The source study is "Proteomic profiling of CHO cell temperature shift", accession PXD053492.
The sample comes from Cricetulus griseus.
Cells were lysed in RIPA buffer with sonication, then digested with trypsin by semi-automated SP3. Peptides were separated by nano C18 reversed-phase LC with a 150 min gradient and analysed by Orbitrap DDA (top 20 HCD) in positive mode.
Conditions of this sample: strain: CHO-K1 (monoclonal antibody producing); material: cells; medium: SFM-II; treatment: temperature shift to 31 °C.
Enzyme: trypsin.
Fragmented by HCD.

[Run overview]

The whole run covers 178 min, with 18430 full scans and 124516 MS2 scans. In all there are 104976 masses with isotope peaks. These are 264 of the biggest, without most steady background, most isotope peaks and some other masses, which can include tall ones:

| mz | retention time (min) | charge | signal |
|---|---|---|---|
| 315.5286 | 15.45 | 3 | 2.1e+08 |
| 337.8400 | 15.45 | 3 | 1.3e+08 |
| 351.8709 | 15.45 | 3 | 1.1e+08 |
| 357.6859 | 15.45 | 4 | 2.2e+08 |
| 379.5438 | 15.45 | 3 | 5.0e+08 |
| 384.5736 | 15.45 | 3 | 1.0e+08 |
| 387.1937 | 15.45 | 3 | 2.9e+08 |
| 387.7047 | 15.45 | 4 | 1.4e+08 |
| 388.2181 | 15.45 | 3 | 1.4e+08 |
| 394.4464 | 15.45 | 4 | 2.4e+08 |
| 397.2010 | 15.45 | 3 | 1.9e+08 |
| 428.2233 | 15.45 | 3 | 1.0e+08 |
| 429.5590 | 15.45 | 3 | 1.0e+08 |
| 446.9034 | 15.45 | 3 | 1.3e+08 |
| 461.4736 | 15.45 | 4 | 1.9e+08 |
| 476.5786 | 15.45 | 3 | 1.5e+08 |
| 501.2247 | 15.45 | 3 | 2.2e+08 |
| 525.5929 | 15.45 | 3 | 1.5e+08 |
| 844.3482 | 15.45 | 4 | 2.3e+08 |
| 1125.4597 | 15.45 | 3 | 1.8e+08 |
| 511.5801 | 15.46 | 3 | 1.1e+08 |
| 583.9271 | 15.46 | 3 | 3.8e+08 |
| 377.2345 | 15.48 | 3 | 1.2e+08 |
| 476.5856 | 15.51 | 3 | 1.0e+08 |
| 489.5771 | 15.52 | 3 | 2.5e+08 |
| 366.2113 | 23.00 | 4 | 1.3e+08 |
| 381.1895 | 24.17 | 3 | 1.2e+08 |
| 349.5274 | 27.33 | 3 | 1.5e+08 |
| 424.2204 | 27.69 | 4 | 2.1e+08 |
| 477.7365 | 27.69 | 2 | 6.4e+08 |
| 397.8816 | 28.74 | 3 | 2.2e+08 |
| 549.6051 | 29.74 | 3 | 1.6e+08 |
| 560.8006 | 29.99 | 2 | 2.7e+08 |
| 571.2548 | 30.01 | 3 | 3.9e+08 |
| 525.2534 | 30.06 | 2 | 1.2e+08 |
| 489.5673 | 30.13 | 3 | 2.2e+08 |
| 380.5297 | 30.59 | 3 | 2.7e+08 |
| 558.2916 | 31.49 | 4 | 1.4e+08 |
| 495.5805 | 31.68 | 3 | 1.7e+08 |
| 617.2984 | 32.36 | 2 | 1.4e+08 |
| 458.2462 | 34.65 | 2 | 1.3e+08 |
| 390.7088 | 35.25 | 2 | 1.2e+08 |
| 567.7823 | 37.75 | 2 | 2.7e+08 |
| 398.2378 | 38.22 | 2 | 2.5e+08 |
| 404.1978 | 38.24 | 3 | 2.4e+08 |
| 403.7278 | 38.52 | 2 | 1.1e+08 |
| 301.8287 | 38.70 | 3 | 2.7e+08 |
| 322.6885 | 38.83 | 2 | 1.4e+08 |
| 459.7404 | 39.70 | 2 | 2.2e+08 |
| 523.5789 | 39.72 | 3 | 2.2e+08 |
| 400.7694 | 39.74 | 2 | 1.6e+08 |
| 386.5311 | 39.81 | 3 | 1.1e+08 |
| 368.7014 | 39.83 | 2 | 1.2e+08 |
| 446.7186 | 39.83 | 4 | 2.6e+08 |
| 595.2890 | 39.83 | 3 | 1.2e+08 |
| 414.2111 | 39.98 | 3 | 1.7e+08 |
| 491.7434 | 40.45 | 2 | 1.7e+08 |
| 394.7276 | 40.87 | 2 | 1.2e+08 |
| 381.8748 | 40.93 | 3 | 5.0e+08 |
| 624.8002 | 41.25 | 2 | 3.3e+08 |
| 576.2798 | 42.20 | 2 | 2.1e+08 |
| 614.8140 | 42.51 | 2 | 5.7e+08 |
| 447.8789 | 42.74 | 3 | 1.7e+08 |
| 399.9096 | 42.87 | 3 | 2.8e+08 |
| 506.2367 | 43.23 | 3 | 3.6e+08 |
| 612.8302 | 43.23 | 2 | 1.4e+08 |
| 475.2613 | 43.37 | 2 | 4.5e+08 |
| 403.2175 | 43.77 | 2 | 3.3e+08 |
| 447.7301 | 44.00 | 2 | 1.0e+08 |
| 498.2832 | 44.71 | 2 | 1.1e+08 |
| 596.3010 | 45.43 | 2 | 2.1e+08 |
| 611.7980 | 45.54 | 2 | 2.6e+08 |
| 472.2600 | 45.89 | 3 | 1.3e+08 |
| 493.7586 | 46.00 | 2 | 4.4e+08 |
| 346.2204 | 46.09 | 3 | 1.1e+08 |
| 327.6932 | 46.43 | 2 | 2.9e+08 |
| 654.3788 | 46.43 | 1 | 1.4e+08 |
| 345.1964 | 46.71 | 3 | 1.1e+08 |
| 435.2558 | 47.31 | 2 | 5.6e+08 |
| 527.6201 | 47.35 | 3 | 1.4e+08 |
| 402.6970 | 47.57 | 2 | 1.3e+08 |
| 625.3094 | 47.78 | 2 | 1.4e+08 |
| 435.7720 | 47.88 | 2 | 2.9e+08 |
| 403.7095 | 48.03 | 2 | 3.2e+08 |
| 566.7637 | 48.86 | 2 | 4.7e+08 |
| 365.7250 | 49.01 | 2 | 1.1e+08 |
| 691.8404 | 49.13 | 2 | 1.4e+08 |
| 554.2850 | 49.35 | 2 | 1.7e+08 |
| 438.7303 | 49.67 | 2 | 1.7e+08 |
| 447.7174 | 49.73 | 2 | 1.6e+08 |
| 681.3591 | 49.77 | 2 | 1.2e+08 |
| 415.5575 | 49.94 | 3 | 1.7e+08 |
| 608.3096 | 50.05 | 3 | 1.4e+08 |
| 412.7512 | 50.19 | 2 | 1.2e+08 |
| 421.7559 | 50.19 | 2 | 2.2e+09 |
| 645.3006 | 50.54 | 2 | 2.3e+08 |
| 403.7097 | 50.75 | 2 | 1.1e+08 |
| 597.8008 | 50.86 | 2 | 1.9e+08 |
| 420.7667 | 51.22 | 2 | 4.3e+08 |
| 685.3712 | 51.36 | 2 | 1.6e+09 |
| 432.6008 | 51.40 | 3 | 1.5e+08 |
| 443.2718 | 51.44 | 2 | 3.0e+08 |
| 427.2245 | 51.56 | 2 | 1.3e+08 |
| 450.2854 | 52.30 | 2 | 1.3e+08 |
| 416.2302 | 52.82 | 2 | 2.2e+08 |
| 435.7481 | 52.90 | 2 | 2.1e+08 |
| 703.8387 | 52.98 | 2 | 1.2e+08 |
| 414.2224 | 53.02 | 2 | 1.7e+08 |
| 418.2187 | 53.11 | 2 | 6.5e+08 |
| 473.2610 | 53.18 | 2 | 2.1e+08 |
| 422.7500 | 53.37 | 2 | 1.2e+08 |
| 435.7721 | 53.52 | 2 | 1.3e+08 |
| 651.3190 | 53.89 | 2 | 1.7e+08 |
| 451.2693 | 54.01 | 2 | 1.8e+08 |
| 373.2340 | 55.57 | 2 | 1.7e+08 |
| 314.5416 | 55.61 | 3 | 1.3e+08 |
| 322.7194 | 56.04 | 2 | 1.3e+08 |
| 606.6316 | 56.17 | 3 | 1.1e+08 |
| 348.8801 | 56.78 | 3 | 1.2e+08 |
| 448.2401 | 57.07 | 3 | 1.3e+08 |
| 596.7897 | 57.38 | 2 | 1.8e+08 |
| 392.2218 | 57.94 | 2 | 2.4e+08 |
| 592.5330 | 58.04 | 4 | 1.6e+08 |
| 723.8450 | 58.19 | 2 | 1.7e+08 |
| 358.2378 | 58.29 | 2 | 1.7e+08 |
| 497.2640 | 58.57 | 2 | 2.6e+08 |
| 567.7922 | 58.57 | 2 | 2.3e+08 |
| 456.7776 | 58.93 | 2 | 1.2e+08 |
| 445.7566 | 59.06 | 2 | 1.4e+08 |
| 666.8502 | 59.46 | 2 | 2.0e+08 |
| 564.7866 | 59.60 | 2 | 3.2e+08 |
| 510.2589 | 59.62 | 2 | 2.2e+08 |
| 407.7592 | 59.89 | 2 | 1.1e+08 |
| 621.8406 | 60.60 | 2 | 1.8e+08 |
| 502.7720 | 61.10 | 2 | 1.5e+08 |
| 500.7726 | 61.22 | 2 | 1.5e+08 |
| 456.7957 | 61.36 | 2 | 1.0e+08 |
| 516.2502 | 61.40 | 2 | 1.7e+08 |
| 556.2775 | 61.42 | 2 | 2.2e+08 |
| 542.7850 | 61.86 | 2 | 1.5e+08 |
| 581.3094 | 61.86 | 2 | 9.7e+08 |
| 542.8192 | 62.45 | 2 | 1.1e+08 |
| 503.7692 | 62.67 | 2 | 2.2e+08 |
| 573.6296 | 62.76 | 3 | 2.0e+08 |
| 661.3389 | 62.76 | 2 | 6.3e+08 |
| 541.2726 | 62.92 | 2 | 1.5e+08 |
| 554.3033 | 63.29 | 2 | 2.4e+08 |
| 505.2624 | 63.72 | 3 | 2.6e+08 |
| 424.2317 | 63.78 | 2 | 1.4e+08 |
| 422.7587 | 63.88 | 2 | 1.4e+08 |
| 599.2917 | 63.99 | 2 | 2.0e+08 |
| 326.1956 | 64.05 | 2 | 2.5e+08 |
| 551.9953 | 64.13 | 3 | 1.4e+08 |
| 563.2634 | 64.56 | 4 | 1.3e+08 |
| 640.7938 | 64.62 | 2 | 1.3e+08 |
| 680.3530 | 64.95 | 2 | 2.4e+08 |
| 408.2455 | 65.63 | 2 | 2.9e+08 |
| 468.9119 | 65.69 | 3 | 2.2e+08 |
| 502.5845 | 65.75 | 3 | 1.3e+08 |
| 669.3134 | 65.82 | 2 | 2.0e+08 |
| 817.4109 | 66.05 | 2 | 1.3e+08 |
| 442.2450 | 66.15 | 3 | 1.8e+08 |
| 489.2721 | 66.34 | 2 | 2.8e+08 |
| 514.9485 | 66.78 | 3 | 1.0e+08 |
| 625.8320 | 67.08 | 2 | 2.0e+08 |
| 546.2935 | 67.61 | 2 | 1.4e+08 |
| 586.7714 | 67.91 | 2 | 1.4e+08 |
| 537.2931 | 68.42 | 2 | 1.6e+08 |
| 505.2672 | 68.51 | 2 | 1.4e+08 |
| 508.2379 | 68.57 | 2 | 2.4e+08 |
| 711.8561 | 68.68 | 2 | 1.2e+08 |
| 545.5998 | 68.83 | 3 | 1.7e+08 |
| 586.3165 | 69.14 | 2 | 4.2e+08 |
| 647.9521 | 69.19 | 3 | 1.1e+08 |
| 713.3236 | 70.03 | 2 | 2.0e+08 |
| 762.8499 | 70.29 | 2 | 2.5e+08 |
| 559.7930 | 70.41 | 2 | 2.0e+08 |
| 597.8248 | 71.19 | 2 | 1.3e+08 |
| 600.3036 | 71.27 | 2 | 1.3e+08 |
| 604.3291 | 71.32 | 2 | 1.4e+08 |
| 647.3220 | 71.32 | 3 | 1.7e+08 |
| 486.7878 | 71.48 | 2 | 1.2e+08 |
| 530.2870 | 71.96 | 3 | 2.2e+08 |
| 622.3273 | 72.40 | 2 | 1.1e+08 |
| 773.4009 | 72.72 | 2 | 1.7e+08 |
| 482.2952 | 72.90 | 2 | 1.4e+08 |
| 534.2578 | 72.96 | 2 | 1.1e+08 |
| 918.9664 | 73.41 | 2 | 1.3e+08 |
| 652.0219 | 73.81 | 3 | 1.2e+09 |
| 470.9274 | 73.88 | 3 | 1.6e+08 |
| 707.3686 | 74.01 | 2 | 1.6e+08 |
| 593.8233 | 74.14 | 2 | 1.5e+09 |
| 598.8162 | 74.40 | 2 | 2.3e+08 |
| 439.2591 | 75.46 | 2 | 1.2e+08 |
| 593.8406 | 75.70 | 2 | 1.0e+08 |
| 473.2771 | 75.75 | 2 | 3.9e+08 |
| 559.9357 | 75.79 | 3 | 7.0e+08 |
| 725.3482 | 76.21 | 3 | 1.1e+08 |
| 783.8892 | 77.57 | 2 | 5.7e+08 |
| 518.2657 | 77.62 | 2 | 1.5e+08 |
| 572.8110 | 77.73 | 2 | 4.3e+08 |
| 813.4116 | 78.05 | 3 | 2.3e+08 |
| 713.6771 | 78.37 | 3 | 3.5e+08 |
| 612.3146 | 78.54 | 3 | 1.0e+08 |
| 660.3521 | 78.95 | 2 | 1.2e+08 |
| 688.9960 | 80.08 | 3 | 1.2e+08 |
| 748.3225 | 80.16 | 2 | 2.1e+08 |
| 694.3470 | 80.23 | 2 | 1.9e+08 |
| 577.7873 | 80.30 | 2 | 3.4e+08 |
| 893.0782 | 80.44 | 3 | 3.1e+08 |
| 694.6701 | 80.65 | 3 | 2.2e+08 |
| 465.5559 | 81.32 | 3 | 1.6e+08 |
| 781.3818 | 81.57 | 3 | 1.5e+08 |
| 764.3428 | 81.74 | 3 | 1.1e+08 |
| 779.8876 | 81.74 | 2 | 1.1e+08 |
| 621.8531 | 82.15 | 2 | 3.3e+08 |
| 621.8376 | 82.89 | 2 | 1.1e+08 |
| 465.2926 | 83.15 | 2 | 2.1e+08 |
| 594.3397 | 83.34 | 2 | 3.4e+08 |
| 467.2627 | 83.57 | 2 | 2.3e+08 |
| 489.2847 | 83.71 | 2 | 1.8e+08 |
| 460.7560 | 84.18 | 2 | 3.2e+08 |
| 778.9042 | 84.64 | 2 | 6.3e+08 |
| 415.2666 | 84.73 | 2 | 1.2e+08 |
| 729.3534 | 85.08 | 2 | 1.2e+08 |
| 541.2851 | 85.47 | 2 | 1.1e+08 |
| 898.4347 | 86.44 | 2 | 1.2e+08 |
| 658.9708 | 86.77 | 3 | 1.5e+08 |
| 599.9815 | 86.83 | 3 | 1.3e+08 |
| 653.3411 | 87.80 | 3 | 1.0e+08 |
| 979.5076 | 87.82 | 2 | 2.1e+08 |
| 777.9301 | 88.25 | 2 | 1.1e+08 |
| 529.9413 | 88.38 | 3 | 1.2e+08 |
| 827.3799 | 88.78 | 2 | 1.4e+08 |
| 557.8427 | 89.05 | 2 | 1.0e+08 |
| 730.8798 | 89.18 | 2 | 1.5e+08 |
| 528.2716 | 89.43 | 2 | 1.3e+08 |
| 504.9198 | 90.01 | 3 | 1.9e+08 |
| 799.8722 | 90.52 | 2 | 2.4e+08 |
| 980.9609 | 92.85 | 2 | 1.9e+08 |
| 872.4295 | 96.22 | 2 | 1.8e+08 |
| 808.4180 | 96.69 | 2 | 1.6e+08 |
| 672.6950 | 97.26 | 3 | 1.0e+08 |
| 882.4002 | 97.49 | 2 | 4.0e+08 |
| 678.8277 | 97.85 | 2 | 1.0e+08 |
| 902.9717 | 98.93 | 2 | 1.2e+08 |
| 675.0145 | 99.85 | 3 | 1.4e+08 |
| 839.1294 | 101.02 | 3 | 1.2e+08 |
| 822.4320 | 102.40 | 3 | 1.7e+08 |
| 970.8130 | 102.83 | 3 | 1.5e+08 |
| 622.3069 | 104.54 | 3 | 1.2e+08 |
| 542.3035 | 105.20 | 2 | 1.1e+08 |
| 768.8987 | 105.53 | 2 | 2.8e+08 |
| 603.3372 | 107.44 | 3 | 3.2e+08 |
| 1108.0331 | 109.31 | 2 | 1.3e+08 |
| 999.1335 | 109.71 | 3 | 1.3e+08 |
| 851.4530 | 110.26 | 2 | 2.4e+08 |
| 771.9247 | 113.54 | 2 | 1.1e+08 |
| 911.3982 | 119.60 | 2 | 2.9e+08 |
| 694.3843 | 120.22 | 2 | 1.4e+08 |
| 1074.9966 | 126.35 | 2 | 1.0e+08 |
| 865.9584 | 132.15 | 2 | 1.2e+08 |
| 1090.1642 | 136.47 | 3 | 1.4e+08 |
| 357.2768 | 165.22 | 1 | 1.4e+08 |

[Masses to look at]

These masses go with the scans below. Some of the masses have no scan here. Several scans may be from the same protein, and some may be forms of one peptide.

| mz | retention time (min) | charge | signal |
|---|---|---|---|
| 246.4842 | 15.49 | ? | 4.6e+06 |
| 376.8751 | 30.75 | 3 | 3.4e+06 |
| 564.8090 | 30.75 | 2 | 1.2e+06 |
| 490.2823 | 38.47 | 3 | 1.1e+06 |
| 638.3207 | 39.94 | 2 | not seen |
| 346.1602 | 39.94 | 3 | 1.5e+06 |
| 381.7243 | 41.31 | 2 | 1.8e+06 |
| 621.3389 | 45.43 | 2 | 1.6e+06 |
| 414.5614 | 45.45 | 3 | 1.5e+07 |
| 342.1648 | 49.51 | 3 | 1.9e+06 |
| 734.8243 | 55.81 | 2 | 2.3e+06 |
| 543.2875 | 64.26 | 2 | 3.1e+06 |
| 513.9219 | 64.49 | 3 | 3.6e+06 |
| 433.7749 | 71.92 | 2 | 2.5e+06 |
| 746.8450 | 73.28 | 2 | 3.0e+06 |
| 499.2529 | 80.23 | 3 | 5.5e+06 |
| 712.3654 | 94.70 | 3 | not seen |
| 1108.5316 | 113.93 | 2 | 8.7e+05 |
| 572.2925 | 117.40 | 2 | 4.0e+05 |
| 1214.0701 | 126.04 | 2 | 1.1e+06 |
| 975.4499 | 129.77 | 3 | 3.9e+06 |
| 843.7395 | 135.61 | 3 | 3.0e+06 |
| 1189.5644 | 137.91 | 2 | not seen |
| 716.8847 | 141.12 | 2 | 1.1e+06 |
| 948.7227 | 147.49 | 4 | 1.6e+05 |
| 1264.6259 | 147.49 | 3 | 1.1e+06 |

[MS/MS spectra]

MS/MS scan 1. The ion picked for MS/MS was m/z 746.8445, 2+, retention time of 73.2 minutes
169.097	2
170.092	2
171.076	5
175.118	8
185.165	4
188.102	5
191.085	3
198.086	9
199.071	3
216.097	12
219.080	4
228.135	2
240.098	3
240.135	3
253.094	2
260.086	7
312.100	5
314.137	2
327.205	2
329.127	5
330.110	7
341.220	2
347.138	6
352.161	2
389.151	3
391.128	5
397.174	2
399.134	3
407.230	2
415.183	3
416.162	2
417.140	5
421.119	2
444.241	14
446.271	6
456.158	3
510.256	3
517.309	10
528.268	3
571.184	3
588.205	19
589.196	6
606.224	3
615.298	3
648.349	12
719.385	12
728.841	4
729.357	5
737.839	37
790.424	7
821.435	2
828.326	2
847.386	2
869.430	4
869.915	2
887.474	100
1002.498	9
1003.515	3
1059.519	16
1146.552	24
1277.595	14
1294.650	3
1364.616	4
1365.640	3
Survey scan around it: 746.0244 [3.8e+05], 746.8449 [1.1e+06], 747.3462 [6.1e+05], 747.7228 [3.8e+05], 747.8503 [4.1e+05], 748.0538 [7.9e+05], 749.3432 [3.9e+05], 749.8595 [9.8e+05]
Peak identities:
| m/z | ion |
|---|---|
| 175.12 | y1 |
| 446.27 | y4 |
| 517.31 | y5 |
| 648.35 | y6 |
| 719.39 | y7 |
| 790.42 | y8 |
| 887.47 | y9 |
| 444.24 | y9²⁺ |
| 1002.50 | y10 |
| 1059.52 | y11 |
| 1146.55 | y12 |
| 1277.60 | y13 |
| 1364.62 | y14 |
| 216.10 | b2 |
| 347.14 | b3 |
| 198.09 | b2-H2O |
| 199.07 | b2-NH3 |
| 329.13 | b3-H2O |
| 330.11 | b3-NH3 |
| 416.16 | b4-H2O |
| 417.14 | b4-NH3 |
| 588.21 | b6-H2O |
| 589.20 | b6-NH3 |
| 188.10 | a2 |
| 737.84 | precursor-H2O²⁺ |
| 169.10 | int PA |
| 191.09 | int SM-CO |
| 219.08 | int SM |
| 240.14 | int PAA |
| 260.09 | int SGD |
| 391.13 | int MSGD |
ID: QSMSGDPAAMASALR
Probability: 99%
From: Mannose-6-phosphate isomerase (Mpi, G3I837)

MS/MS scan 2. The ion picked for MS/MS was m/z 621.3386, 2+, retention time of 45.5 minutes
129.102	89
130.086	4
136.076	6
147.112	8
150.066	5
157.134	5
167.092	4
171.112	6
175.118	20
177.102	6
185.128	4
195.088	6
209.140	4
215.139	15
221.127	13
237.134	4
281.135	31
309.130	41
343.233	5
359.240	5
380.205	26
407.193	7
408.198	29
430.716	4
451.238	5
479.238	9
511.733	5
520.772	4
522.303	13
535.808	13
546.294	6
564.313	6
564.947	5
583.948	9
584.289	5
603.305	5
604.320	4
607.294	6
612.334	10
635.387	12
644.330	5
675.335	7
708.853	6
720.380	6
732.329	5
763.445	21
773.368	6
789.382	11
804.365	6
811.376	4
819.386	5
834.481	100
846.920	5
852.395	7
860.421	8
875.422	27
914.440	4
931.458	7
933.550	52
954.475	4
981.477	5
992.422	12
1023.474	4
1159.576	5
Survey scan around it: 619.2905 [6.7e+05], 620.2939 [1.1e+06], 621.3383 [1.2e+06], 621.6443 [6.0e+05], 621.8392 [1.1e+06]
Peak identities:
| m/z | ion |
|---|---|
| 175.12 | y1 |
| 359.24 | y3 |
| 522.30 | y4 |
| 635.39 | y5 |
| 763.45 | y6 |
| 834.48 | y7 |
| 933.55 | y8 |
| 535.81 | y9²⁺ |
| 309.13 | b4 |
| 408.20 | b5 |
| 479.24 | b6 |
| 607.29 | b7 |
| 720.38 | b8 |
| 954.48 | b10 |
| 281.14 | a4 |
| 380.21 | a5 |
| 451.24 | a6 |
| 612.33 | precursor-H2O²⁺ |
| 157.13 | int AI-CO |
| 167.09 | int GH-CO |
| 171.11 | int VA |
| 185.13 | int AI |
| 195.09 | int GH |
| 209.14 | int HV-CO |
| 237.13 | int HV |
| 136.08 | immonium Y |
ID: GGGHVAQIYAIR
Probability: 99%
From: Small ribosomal subunit protein uS9 (H671_21736, A0A061HWF5)

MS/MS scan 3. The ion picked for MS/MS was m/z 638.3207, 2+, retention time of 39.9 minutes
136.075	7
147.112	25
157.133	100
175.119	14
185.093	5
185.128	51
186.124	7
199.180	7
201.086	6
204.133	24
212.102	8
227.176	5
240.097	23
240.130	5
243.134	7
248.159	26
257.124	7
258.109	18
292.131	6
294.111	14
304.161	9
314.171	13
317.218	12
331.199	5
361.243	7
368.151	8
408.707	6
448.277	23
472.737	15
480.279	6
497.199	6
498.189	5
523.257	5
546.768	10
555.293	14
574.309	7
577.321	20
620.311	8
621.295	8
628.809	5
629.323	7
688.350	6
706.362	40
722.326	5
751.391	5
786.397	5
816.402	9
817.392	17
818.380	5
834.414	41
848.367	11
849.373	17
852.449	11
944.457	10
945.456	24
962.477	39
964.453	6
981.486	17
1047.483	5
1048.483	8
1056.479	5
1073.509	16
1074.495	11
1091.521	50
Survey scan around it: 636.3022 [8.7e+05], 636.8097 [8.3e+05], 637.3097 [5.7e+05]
Peak identities:
| m/z | ion |
|---|---|
| 147.11 | y1 |
| 248.16 | y2 |
| 361.24 | y3 |
| 448.28 | y4 |
| 577.32 | y5 |
| 706.36 | y6 |
| 834.41 | y7 |
| 962.48 | y8 |
| 1091.52 | y9 |
| 185.13 | b2 |
| 314.17 | b3 |
| 688.35 | y6-H2O |
| 816.40 | y7-H2O |
| 817.39 | y7-NH3 |
| 408.71 | y7-H2O²⁺ |
| 944.46 | y8-H2O |
| 945.46 | y8-NH3 |
| 472.74 | y8-H2O²⁺ |
| 1073.51 | y9-H2O |
| 1074.50 | y9-NH3 |
| 157.13 | a2 |
| 629.32 | precursor-H2O²⁺ |
| 240.10 | int EQ-H2O |
| 243.13 | int LE |
| 257.12 | int QQ |
| 258.11 | int EQ |
ID: ALEQQEESITK
Probability: 99%
From: PRA1 family protein (Arl6ip5, G3GS61)

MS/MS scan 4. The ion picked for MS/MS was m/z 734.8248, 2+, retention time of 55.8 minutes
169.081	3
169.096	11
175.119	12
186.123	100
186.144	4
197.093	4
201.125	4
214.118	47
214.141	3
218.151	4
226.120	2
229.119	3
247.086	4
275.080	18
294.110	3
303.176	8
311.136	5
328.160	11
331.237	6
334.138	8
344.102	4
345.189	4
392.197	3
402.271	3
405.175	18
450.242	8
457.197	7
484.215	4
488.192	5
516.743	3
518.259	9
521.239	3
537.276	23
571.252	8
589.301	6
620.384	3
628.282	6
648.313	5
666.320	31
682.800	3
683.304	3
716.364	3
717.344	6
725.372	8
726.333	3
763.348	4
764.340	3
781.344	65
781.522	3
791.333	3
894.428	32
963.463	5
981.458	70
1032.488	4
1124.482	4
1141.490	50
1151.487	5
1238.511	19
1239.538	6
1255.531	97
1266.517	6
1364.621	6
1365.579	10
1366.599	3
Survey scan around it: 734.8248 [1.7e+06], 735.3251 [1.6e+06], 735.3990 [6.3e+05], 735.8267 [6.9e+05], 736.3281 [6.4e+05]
Peak identities:
| m/z | ion |
|---|---|
| 175.12 | y1 |
| 303.18 | y2 |
| 450.24 | y3 |
| 537.28 | y4 |
| 666.32 | y5 |
| 781.34 | y6 |
| 894.43 | y7 |
| 981.46 | y8 |
| 1141.49 | y9 |
| 571.25 | y9²⁺ |
| 1255.53 | y10 |
| 214.12 | b2 |
| 328.16 | b3 |
| 488.19 | b4 |
| 648.31 | y5-H2O |
| 1238.51 | y10-NH3 |
| 197.09 | b2-NH3 |
| 311.14 | b3-NH3 |
| 186.12 | a2 |
| 201.13 | int SI |
| 229.12 | int ID |
| 247.09 | int NC(cam)-CO |
| 275.08 | int NC(cam) |
ID: NVNC(cam)SIDESFQR
Probability: 99%
From: Hydroxymethylglutaryl-CoA lyase, mitochondrial (Hmgcl, A0A9J7FCZ1)

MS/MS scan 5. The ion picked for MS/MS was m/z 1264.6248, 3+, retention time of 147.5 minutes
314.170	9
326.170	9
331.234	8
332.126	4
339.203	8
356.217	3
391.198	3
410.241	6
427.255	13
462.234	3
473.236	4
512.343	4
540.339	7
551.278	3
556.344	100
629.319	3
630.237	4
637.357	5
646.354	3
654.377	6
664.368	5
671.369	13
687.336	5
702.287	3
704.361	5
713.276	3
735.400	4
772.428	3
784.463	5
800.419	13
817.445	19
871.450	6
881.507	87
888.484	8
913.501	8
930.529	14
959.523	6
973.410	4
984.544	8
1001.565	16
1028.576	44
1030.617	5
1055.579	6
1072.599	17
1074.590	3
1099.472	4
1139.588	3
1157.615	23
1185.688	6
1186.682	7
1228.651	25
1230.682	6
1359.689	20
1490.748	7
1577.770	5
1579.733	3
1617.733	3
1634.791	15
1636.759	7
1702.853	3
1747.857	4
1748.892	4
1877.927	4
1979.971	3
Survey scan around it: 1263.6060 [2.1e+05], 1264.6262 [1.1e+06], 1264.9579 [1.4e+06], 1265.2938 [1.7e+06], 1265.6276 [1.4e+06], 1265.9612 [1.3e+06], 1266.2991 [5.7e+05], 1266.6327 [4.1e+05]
Peak identities:
| m/z | ion |
|---|---|
| 331.23 | y3 |
| 556.34 | y5 |
| 671.37 | y6 |
| 784.46 | y7 |
| 881.51 | y8 |
| 1028.58 | y9 |
| 1157.62 | y10 |
| 1228.65 | y11 |
| 1359.69 | y12 |
| 1490.75 | y13 |
| 1577.77 | y14 |
| 1634.79 | y15 |
| 1747.86 | y16 |
| 314.17 | b3 |
| 427.26 | b4 |
| 540.34 | b5 |
| 654.38 | b6 |
| 817.45 | b7 |
| 930.53 | b8 |
| 1001.57 | b9 |
| 1072.60 | b10 |
| 1185.69 | b11 |
| 637.36 | b6-NH3 |
| 800.42 | b7-NH3 |
| 913.50 | b8-NH3 |
| 984.54 | b9-NH3 |
| 1055.58 | b10-NH3 |
| 512.34 | a5 |
| 326.17 | int PLD |
| 332.13 | int MAE |
| 339.20 | int PQL |
| 356.22 | int LEL |
| 391.20 | int LNY |
| 410.24 | int PQLA |
| 462.23 | int NYLA |
| 473.24 | int FPLD |
| 551.28 | int PLDPQ |
| 664.37 | int PLDPQL |
| 1186.68 | b11+i |
ID: ALELLNYLAALNDDGDLTELGSMMAEFPLDPQLAK
Probability: 99%
From: ATP-dependent RNA helicase DHX15 (Dhx15, A0A3L7INC4)

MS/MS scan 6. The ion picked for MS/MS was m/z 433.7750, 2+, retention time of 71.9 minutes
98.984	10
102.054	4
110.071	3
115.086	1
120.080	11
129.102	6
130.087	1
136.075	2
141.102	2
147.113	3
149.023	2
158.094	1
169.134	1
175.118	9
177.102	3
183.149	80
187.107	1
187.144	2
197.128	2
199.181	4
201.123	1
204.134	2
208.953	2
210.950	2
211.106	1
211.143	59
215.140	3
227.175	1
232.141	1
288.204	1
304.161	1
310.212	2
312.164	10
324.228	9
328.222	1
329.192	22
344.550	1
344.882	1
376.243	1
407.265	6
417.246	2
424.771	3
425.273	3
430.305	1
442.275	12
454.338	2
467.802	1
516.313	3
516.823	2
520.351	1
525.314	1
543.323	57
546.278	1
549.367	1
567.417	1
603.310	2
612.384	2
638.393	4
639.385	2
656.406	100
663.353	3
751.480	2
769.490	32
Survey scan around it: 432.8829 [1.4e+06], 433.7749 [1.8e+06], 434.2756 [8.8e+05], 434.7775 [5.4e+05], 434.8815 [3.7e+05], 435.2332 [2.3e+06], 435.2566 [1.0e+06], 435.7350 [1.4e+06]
Peak identities:
| m/z | ion |
|---|---|
| 175.12 | y1 |
| 232.14 | y2 |
| 329.19 | y3 |
| 442.28 | y4 |
| 543.32 | y5 |
| 656.41 | y6 |
| 769.49 | y7 |
| 211.14 | b2 |
| 324.23 | b3 |
| 425.27 | b4 |
| 158.09 | y1-NH3 |
| 312.16 | y3-NH3 |
| 525.31 | y5-H2O |
| 638.39 | y6-H2O |
| 639.39 | y6-NH3 |
| 751.48 | y7-H2O |
| 376.24 | y7-H2O²⁺ |
| 407.27 | b4-H2O |
| 520.35 | b5-H2O |
| 183.15 | a2 |
| 424.77 | precursor-H2O²⁺ |
| 187.14 | int LT-CO |
| 197.13 | int LT-H2O |
| 199.18 | int LL-CO |
| 215.14 | int LT |
| 227.18 | int LL |
| 310.21 | int LLT-H2O |
| 328.22 | int LLT |
ID: PLLTIPGR
Probability: 99%
From: ATP-dependent RNA helicase DHX15 (Dhx15, A0A3L7INC4)

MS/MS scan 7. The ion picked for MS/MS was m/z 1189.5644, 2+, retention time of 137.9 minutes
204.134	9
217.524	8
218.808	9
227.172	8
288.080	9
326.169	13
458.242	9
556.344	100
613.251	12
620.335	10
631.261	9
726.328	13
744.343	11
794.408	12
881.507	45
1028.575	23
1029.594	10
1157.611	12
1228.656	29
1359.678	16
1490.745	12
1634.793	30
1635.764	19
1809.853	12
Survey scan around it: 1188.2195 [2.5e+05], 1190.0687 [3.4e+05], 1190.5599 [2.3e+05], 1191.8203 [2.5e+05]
Against scan 5, this peptide measures about 1413.74 Da lighter. The peaks in common include that scan's y5, y8, y9, y10, y11, y12, y13 and y15.
Peak identities:
| m/z | ion |
|---|---|
| 556.34 | y5 |
| 881.51 | y8 |
| 1028.58 | y9 |
| 1157.61 | y10 |
| 1228.66 | y11 |
| 1359.68 | y12 |
| 1490.75 | y13 |
| 1634.79 | y15 |
| 288.08 | b3 |
| 631.26 | b6 |
| 744.34 | b7 |
| 613.25 | b6-H2O |
| 726.33 | b7-H2O |
| 326.17 | int PLD |
ID: DGDLTELGSMMAEFPLDPQLAK
Probability: 90%
From: ATP-dependent RNA helicase DHX15 (Dhx15, A0A3L7INC4)

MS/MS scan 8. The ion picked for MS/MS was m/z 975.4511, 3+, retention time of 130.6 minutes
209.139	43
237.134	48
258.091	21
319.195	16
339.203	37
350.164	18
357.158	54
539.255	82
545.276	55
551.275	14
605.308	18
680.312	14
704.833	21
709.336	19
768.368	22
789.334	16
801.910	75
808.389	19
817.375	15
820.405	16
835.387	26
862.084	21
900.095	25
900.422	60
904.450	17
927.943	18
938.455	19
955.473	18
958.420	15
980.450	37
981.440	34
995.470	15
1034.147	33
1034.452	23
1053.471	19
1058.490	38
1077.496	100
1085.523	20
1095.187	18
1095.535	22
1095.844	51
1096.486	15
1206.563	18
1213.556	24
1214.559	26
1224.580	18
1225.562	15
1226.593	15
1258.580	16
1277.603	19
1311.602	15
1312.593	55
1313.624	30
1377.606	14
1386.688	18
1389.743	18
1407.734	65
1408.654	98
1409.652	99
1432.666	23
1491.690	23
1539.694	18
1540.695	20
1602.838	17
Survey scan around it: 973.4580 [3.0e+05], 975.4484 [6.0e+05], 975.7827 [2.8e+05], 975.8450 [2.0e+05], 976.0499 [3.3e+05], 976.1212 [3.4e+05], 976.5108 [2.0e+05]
Peak identities:
| m/z | ion |
|---|---|
| 605.31 | y5 |
| 768.37 | y6 |
| 980.45 | y8 |
| 1077.50 | y9 |
| 539.26 | y9²⁺ |
| 1224.58 | y10 |
| 1311.60 | y11 |
| 1408.65 | y12 |
| 704.83 | y12²⁺ |
| 1539.69 | y13 |
| 835.39 | b8 |
| 1206.56 | y10-H2O |
| 817.38 | b8-H2O |
| 339.20 | int PLQ |
| 357.16 | int QMP |
| 1409.65 | y12+i |
| 1540.70 | y13+i |
ID: YLGDASVEPDPLQMPSFPPDYGFPER
Probability: 90%
From: NADH dehydrogenase [ubiquinone] 1 beta subcomplex subunit 7 (Ndufb7, G3HD23)

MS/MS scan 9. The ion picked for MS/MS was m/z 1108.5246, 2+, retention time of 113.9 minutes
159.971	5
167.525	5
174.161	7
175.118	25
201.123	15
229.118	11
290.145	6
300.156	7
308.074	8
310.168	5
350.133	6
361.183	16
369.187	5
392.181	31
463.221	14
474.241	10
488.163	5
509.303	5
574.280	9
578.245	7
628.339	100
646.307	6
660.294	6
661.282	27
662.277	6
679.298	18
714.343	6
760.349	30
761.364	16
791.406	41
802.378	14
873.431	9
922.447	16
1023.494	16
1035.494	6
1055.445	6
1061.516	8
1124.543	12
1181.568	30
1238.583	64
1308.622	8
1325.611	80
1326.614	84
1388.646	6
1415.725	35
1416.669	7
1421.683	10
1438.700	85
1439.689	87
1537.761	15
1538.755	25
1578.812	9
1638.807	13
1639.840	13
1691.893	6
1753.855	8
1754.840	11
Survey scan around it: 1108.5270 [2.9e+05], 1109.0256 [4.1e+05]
Peak identities: no ion series assigned
ID: none found
Seems to contain ions of: DLYANTVLSGGTTMYPGIADR/2 at m/z 1108.04, with y1 175.12, b2 229.12, y2 290.15, y3 361.18, b3 392.18, b4 463.22, y6 628.34, y7 791.41, y8 922.45, y9 1023.49, y10 1124.54, y11 1181.57, y12 1238.58, y13 1325.61, y14 1438.70, y15 1537.76, y16 1638.81

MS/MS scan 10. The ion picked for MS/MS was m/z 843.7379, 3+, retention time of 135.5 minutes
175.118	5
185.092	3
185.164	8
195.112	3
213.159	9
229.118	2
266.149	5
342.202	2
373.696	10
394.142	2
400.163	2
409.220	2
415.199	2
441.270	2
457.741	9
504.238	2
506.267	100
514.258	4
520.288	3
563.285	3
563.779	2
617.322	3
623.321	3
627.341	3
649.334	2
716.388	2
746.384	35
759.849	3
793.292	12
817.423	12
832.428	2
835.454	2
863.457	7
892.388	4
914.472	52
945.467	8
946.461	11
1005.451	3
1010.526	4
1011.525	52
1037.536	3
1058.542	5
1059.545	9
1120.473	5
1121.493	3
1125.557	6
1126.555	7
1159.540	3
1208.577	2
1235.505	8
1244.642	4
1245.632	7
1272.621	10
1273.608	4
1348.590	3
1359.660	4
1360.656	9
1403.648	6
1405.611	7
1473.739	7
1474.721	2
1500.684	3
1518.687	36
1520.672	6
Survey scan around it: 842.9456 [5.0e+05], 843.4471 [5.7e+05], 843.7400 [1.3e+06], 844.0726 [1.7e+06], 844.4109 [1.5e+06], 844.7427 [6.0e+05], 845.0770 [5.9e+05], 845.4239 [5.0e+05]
Peak identities:
| m/z | ion |
|---|---|
| 175.12 | y1 |
| 520.29 | y4 |
| 649.33 | y5 |
| 746.38 | y6 |
| 373.70 | y6²⁺ |
| 817.42 | y7 |
| 409.22 | y7²⁺ |
| 914.47 | y8 |
| 457.74 | y8²⁺ |
| 1011.53 | y9 |
| 506.27 | y9²⁺ |
| 1126.56 | y10 |
| 563.78 | y10²⁺ |
| 1208.58 | y21²⁺ |
| 627.34 | b6 |
| 863.46 | b8 |
| 1010.53 | b9 |
| 1125.56 | b10 |
| 563.29 | b10²⁺ |
| 1272.62 | b11 |
| 1403.65 | b12 |
| 1518.69 | b13 |
| 759.85 | b13²⁺ |
| 1500.68 | b13-H2O |
| 195.11 | int PP |
| 229.12 | int ID |
| 266.15 | int PPA |
| 394.14 | int DFM |
| 400.16 | int HFD |
ID: LGIDDLVHFDFMDPPAPETLMR
Probability: 99%
From: ATP-dependent RNA helicase DHX15 (Dhx15, A0A3L7INC4)
Another precursor seems to contribute: VLLDWINDVLAEER/2 at m/z 842.95, with b2 213.16, b4 441.27, y4 504.24, y5 617.32, y6 716.39, y8 945.47, y9 1058.54

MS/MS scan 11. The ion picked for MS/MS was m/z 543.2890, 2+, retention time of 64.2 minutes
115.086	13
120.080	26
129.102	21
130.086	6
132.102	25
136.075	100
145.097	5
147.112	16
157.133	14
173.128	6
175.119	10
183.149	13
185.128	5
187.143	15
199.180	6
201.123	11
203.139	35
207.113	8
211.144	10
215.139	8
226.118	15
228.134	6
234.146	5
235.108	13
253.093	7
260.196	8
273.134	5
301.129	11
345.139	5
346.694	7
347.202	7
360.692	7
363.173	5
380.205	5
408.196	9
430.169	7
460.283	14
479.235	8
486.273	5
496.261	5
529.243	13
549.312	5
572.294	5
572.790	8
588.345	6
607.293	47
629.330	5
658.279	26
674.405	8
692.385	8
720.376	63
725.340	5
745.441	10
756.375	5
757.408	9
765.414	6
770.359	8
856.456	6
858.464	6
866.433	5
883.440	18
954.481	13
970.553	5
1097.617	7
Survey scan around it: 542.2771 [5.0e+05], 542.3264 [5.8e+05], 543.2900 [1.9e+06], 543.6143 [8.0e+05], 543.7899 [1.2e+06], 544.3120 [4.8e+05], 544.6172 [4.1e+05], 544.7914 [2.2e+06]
Compared with scan 2, the neutral mass is about 156.10 Da lighter. Recurring here: scan 2's b5, b6, b7, b8 and b10. Shifted by that mass: that scan's y3 to 203.14 (y2 here).
Peak identities:
| m/z | ion |
|---|---|
| 132.10 | y1 |
| 203.14 | y2 |
| 486.27 | y9²⁺ |
| 408.20 | b5 |
| 479.24 | b6 |
| 607.29 | b7 |
| 720.38 | b8 |
| 360.69 | b8²⁺ |
| 883.44 | b9 |
| 954.48 | b10 |
| 185.13 | y2-H2O |
| 380.21 | a5 |
| 692.39 | a8 |
| 207.11 | int YA-CO |
| 235.11 | int YA |
| 136.08 | immonium Y |
ID: GGGHVAQIYAI
Probability: 99%
From: Small ribosomal subunit protein uS9 (H671_21736, A0A061HWF5)

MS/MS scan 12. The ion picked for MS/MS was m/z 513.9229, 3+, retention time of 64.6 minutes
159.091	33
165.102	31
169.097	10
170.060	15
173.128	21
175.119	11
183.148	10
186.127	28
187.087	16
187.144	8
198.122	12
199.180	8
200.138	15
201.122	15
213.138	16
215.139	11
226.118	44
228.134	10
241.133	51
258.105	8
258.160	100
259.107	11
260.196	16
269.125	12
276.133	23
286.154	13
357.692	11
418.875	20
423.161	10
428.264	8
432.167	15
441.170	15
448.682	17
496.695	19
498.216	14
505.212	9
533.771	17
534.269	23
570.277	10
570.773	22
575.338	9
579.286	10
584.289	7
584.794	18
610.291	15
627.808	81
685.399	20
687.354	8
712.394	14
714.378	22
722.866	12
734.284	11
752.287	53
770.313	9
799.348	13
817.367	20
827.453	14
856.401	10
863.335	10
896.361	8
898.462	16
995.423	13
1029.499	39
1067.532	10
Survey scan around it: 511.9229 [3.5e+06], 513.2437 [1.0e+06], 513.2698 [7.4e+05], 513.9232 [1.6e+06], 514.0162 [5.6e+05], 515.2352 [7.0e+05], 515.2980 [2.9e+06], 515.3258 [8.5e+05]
Peak identities:
| m/z | ion |
|---|---|
| 260.20 | y2 |
| 575.34 | y5 |
| 712.39 | y6 |
| 898.46 | y8 |
| 1029.50 | y9 |
| 579.29 | y10²⁺ |
| 627.81 | y11²⁺ |
| 418.88 | y11³⁺ |
| 286.15 | b2 |
| 570.28 | y10-H2O²⁺ |
| 570.77 | y10-NH3²⁺ |
| 258.16 | a2 |
| 159.09 | immonium W |
ID: WVPQMADHSEVLK
Probability: 99%
From: Hydroxymethylglutaryl-CoA lyase, mitochondrial (Hmgcl, A0A9J7FCZ1)

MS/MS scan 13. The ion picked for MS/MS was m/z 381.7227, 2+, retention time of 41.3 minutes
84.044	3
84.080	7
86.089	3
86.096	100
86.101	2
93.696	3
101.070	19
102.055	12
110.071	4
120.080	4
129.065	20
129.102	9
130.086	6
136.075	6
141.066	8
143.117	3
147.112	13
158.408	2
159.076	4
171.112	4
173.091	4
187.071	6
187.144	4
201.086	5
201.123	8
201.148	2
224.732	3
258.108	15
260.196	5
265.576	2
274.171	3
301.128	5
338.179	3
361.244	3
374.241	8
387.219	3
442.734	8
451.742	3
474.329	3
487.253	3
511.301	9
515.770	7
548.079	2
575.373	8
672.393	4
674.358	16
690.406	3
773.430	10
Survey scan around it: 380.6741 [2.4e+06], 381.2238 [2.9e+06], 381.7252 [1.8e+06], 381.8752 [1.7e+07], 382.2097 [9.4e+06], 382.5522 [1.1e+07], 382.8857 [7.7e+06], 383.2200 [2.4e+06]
Peak identities: no ion series assigned
ID: no confident match

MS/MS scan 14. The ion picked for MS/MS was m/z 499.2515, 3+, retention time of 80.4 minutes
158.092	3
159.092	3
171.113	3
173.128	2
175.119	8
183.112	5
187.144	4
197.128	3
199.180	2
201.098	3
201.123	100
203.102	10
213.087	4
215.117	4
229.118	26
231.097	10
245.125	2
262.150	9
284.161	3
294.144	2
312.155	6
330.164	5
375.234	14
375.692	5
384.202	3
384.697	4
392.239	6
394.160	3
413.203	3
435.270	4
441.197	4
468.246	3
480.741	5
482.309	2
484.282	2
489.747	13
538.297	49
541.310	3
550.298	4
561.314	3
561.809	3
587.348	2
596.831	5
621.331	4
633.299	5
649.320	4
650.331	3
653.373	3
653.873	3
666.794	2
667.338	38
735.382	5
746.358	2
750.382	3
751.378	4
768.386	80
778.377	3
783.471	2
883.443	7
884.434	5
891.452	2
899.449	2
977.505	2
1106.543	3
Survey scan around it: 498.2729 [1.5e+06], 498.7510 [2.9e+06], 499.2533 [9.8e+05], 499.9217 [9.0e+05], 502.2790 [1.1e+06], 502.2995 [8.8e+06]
Peak identities:
| m/z | ion |
|---|---|
| 175.12 | y1 |
| 550.30 | y4 |
| 621.33 | y5 |
| 750.38 | y6 |
| 375.69 | y6²⁺ |
| 489.75 | y8²⁺ |
| 633.30 | b5 |
| 746.36 | b6 |
| 158.09 | y1-NH3 |
| 480.74 | y8-H2O²⁺ |
ID: (ac)-YLQADIEAFDIR
Probability: 85%
Close rivals: none of these (15%)
From: N(6)-adenosine-methyltransferase non-catalytic subunit METTL14 (Mettl14, A0A9J7JD66)
Another precursor seems to contribute: DLTEYLSR/2 at m/z 498.75, with b2 229.12, y2 262.15, b3 330.16, y3 375.23, y4 538.30, y5 667.34, y6 768.39

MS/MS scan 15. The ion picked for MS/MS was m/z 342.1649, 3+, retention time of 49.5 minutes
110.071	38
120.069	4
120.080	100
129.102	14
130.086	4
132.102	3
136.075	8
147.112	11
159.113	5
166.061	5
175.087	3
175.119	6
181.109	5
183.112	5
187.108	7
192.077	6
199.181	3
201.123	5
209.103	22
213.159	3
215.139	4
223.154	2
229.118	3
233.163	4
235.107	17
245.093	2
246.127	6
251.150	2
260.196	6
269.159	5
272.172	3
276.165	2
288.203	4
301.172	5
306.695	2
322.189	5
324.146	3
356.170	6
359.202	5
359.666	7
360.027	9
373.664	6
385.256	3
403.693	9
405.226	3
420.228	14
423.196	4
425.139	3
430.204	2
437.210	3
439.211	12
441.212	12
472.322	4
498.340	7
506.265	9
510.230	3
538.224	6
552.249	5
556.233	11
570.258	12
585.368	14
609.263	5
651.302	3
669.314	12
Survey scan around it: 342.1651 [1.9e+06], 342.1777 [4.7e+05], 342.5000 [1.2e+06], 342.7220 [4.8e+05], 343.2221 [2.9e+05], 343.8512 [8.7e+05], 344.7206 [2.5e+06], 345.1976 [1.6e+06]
Peak identities:
| m/z | ion |
|---|---|
| 132.10 | y1 |
| 269.16 | y2 |
| 441.21 | y4 |
| 556.23 | y5 |
| 669.31 | y6 |
| 403.69 | y7²⁺ |
| 439.21 | y8²⁺ |
| 356.17 | b3 |
| 251.15 | y2-H2O |
| 423.20 | y4-H2O |
| 538.22 | y5-H2O |
| 651.30 | y6-H2O |
| 430.20 | y8-H2O²⁺ |
| 181.11 | int AH-CO |
| 201.12 | int ID-CO |
| 209.10 | int AH |
| 229.12 | int ID |
| 425.14 | int DGDH |
| 437.21 | int AHID |
| 110.07 | immonium H |
| 120.08 | immonium F |
ID: FAHIDGDHL
Probability: 99%
From: ATP-dependent RNA helicase DHX15 (Dhx15, A0A3L7INC4)

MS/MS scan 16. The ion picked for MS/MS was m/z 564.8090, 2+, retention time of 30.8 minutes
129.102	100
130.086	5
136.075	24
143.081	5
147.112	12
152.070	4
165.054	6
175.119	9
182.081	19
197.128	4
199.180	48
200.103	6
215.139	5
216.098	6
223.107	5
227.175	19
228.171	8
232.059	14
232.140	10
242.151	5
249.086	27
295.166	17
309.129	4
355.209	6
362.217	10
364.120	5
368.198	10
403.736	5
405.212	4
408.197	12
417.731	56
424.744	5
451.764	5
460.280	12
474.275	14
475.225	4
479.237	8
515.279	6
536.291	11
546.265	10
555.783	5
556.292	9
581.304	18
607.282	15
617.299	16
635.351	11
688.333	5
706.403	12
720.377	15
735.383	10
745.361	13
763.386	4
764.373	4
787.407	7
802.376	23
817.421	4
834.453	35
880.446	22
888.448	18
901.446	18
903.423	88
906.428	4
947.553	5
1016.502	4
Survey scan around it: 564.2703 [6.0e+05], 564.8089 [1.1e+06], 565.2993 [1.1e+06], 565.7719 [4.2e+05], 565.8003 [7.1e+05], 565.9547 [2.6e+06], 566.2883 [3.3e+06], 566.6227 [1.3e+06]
Peak identities:
| m/z | ion |
|---|---|
| 182.08 | y1 |
| 295.17 | y2 |
| 787.41 | y7 |
| 901.45 | y9 |
| 515.28 | y10²⁺ |
| 228.17 | b2 |
| 536.29 | b6 |
| 635.35 | b7 |
| 706.40 | b8 |
| 834.45 | b9 |
| 417.73 | b9²⁺ |
| 947.55 | b10 |
| 474.28 | b10²⁺ |
| 405.21 | y3-H2O |
| 817.42 | b9-NH3 |
| 556.29 | precursor-NH3²⁺ |
| 309.13 | int GGGH |
| 136.08 | immonium Y |
ID: VKGGGHVAQIY
Probability: 99%
From: Small ribosomal subunit protein uS9 (H671_21736, A0A061HWF5)

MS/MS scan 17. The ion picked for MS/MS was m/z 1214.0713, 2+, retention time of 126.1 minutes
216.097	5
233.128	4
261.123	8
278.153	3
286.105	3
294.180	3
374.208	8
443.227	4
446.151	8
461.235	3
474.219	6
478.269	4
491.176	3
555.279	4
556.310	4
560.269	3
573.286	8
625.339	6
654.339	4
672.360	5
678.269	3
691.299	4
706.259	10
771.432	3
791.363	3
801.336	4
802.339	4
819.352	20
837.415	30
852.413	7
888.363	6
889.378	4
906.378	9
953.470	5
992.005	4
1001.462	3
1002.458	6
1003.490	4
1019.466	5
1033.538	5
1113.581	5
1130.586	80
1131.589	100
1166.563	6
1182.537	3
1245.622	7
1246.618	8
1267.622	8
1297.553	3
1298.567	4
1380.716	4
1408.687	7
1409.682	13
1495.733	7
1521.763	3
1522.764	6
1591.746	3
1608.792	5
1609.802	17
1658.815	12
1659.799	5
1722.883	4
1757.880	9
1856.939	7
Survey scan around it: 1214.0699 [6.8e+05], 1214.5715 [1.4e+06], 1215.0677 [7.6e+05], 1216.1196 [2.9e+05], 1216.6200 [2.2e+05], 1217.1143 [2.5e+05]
Peak identities:
| m/z | ion |
|---|---|
| 278.15 | y2 |
| 478.27 | y4 |
| 625.34 | y5 |
| 837.42 | y7 |
| 1033.54 | y9 |
| 1130.59 | y10 |
| 1245.62 | y11 |
| 1408.69 | y12 |
| 1521.76 | y13 |
| 1608.79 | y14 |
| 216.10 | b2 |
| 446.15 | b4 |
| 706.26 | b6 |
| 819.35 | b7 |
| 906.38 | b8 |
| 1019.47 | b9 |
| 1182.54 | b10 |
| 1297.55 | b11 |
| 261.12 | y2-NH3 |
| 801.34 | b7-H2O |
| 888.36 | b8-H2O |
| 1001.46 | b9-H2O |
| 678.27 | a6 |
| 294.18 | int PPV |
| 374.21 | int PYL |
| 491.18 | int DDPY |
| 560.27 | int PDFTV |
| 1131.59 | y10+i |
| 1246.62 | y11+i |
| 1298.57 | b11+i |
ID: SQDDPYLSIYDPPVPDFTVMK
Probability: 99%
From: Mannose-6-phosphate isomerase (Mpi, G3I837)

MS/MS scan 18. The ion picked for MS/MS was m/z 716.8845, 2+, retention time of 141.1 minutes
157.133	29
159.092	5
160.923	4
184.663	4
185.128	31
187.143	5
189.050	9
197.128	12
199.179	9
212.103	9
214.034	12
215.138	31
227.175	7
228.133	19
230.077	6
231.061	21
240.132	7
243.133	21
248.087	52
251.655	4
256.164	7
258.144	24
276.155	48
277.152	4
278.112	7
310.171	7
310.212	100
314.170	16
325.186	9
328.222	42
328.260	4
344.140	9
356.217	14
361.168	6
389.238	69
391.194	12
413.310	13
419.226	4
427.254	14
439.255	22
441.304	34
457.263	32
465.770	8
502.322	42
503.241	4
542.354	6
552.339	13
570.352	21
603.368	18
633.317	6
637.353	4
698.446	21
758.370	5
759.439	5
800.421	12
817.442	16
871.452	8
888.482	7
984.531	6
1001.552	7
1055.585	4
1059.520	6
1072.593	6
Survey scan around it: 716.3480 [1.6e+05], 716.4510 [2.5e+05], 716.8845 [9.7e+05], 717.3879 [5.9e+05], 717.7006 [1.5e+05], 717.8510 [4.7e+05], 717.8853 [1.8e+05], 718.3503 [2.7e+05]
Relative to scan 5, this peptide measures about 2359.10 Da lighter. The peaks in common include that scan's b3, b4, b7, b9 and b10.
Peak identities:
| m/z | ion |
|---|---|
| 248.09 | y2 |
| 361.17 | y3 |
| 503.24 | y5 |
| 185.13 | b2 |
| 314.17 | b3 |
| 427.25 | b4 |
| 817.44 | b7 |
| 1001.55 | b9 |
| 1072.59 | b10 |
| 230.08 | y2-H2O |
| 231.06 | y2-NH3 |
| 344.14 | y3-NH3 |
| 637.35 | b6-NH3 |
| 800.42 | b7-NH3 |
| 984.53 | b9-NH3 |
| 1055.59 | b10-NH3 |
| 157.13 | a2 |
| 256.16 | int LAA |
| 356.22 | int LEL |
| 391.19 | int LNY |
| 419.23 | int YLAA |
ID: ALELLNYLAALND
Probability: 99%
From: ATP-dependent RNA helicase DHX15 (Dhx15, A0A3L7INC4)

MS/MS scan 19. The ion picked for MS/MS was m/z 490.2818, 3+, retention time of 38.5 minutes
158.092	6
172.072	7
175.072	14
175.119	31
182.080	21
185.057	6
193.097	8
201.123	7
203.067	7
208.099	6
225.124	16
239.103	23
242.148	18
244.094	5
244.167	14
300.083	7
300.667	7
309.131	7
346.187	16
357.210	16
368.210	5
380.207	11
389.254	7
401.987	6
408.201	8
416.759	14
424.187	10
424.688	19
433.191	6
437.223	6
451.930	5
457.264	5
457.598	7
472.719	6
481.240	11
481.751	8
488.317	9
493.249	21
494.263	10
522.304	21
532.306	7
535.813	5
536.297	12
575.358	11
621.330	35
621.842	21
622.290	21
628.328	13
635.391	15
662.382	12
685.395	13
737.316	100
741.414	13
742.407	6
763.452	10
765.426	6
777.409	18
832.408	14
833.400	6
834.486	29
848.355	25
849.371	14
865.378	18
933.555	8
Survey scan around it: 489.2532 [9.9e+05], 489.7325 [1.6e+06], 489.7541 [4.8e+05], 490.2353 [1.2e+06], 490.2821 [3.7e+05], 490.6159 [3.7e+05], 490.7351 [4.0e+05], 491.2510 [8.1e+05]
Compared with scan 2, this peptide measures about 227.16 Da heavier. Recurring here: scan 2's y1, y4, y5, y6, y7, y8 and y9²⁺. Moved by the same mass: that scan's b4 to 536.30 (b6 here).
Peak identities:
| m/z | ion |
|---|---|
| 175.12 | y1 |
| 522.30 | y4 |
| 635.39 | y5 |
| 763.45 | y6 |
| 834.49 | y7 |
| 933.56 | y8 |
| 535.81 | y9²⁺ |
| 621.33 | y12²⁺ |
| 685.40 | y13²⁺ |
| 457.26 | y13³⁺ |
| 536.30 | b6 |
| 158.09 | y1-NH3 |
| 172.07 | int GGG |
| 309.13 | int GGGH |
| 457.60 | y13³⁺+i |
ID: VKGGGHVAQIYAIR
Probability: 99%
From: Small ribosomal subunit protein uS9 (H671_21736, A0A061HWF5)

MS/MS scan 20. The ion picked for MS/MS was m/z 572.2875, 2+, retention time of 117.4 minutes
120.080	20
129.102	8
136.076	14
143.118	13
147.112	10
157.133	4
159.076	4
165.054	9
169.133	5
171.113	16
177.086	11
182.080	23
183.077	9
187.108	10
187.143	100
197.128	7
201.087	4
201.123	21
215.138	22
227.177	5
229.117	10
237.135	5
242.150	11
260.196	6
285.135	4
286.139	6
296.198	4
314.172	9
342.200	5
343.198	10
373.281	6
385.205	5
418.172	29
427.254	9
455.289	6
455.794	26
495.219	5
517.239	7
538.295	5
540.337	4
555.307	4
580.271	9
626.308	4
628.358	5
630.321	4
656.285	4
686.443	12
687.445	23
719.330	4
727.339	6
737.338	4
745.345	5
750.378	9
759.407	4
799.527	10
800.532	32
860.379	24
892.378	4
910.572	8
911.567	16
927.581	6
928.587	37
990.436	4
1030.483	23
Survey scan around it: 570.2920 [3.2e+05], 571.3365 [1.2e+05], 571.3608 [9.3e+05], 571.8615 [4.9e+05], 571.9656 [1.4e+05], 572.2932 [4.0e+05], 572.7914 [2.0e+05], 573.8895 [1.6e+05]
Peak identities:
| m/z | ion |
|---|---|
| 418.17 | y3 |
| 517.24 | y4 |
| 630.32 | y5 |
| 745.35 | y6 |
| 860.38 | y7 |
| 1030.48 | y9 |
| 171.11 | b2 |
| 727.34 | y6-H2O |
| 143.12 | a2 |
| 120.08 | immonium F |
ID: LGIDDLVHFD
Probability: 99%
From: ATP-dependent RNA helicase DHX15 (Dhx15, A0A3L7INC4)

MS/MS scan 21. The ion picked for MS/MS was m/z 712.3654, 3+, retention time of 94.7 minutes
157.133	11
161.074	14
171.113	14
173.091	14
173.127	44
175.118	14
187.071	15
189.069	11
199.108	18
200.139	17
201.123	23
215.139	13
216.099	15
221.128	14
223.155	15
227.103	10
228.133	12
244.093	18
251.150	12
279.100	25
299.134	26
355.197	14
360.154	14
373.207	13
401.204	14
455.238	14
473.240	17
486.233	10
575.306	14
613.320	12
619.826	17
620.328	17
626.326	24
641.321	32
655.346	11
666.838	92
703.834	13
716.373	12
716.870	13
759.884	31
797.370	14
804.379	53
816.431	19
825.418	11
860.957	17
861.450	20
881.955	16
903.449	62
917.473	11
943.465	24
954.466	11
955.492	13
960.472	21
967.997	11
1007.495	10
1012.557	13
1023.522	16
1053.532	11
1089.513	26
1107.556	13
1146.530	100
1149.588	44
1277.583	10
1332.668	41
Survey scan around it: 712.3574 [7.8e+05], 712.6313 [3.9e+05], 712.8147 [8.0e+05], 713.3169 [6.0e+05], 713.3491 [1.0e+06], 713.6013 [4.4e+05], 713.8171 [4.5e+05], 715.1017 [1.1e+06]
Peak identities:
| m/z | ion |
|---|---|
| 1107.56 | y9 |
| 1332.67 | y11 |
| 666.84 | y11²⁺ |
| 716.37 | y12²⁺ |
| 759.88 | y13²⁺ |
| 816.43 | y14²⁺ |
| 881.96 | y15²⁺ |
| 917.47 | y16²⁺ |
| 968.00 | y17²⁺ |
| 201.12 | b2 |
| 373.21 | b4 |
| 200.14 | y2-H2O |
| 355.20 | b4-H2O |
| 486.23 | b5-H2O |
| 173.13 | a2 |
| 716.87 | y12²⁺+i |
ID: SITAMLSVPQC(cam)FVRPTEAK
Probability: 90%
From: ATP-dependent RNA helicase DHX15 (Dhx15, A0A3L7INC4)

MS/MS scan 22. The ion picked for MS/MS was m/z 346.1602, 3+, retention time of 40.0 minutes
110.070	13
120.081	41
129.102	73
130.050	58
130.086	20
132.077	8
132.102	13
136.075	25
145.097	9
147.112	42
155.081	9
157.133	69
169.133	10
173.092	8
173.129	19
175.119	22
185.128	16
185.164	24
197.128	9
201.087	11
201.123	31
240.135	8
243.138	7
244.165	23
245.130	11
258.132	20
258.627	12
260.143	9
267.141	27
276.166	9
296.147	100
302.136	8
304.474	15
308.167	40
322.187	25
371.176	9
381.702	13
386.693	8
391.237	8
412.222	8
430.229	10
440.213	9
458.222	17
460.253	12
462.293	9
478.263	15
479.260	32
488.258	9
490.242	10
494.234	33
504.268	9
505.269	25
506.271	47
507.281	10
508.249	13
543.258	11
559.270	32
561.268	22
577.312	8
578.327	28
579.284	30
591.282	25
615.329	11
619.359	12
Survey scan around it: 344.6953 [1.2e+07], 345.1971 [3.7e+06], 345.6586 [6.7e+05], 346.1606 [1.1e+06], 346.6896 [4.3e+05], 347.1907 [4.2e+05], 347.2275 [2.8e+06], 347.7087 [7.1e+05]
Peak identities:
| m/z | ion |
|---|---|
| 147.11 | y1 |
| 391.24 | y3 |
| 615.33 | y5 |
| 308.17 | y5²⁺ |
| 381.70 | y6²⁺ |
| 129.10 | y1-H2O |
| 130.09 | y1-NH3 |
| 260.14 | y2-H2O |
| 110.07 | immonium H |
| 120.08 | immonium F |
ID: NC(cam)FSHLMK
Probability: 85%
Close rivals: none of these (15%)
From: Mannose-6-phosphate isomerase (Mpi, G3I837)

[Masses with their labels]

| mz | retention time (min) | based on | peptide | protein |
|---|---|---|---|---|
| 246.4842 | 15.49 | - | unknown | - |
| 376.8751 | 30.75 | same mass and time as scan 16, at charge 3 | VKGGGHVAQIY | Small ribosomal subunit protein uS9 (A0A061HWF5) |
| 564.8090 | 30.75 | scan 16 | VKGGGHVAQIY | Small ribosomal subunit protein uS9 (A0A061HWF5) |
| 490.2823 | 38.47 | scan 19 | VKGGGHVAQIYAIR | Small ribosomal subunit protein uS9 (A0A061HWF5) |
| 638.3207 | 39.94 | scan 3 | ALEQQEESITK | Arl6ip5 |
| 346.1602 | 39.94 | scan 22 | NC(cam)FSHLMK | Mpi |
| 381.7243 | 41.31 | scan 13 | unknown | - |
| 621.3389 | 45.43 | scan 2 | GGGHVAQIYAIR | Small ribosomal subunit protein uS9 (A0A061HWF5) |
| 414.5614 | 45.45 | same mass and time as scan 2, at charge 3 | GGGHVAQIYAIR | Small ribosomal subunit protein uS9 (A0A061HWF5) |
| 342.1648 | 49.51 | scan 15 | FAHIDGDHL | Dhx15 |
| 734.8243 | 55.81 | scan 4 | NVNC(cam)SIDESFQR | Hmgcl |
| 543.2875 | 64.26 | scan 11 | GGGHVAQIYAI | Small ribosomal subunit protein uS9 (A0A061HWF5) |
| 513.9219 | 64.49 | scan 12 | WVPQMADHSEVLK | Hmgcl |
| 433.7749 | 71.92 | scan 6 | PLLTIPGR | Dhx15 |
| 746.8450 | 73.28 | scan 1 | QSMSGDPAAMASALR | Mpi |
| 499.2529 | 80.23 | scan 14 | (ac)-YLQADIEAFDIR | Mettl14 |
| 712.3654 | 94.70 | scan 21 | SITAMLSVPQC(cam)FVRPTEAK | Dhx15 |
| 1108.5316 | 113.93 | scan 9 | unknown | - |
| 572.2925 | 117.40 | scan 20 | LGIDDLVHFD | Dhx15 |
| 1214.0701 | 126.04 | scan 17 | SQDDPYLSIYDPPVPDFTVMK | Mpi |
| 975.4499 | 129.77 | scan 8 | YLGDASVEPDPLQMPSFPPDYGFPER | Ndufb7 |
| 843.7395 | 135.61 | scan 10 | LGIDDLVHFDFMDPPAPETLMR | Dhx15 |
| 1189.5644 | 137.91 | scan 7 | DGDLTELGSMMAEFPLDPQLAK | Dhx15 |
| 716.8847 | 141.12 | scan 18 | ALELLNYLAALND | Dhx15 |
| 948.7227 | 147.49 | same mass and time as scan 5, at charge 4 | ALELLNYLAALNDDGDLTELGSMMAEFPLDPQLAK | Dhx15 |
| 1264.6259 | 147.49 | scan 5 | ALELLNYLAALNDDGDLTELGSMMAEFPLDPQLAK | Dhx15 |

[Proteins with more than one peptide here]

- Scans 1, 17 and 22: 3 peptides of Mannose-6-phosphate isomerase (Mpi, G3I837). These scans cover residues 181-203 and 329-349 of its 423 residues.
- Scans 2, 11, 16 and 19: 4 peptides of Small ribosomal subunit protein uS9 (H671_21736, A0A061HWF5). These scans cover residues 72-85 of its 150 residues.
- Scans 4 and 12: 2 peptides of Hydroxymethylglutaryl-CoA lyase, mitochondrial (Hmgcl, A0A9J7FCZ1). These scans cover residues 90-102 and 147-158 of its 334 residues.
- Scans 5, 6, 7, 10, 15, 18, 20 and 21: 8 peptides of ATP-dependent RNA helicase DHX15 (Dhx15, A0A3L7INC4). These scans cover residues 308-315, 517-573, 589-607 and 617-625 of its 795 residues.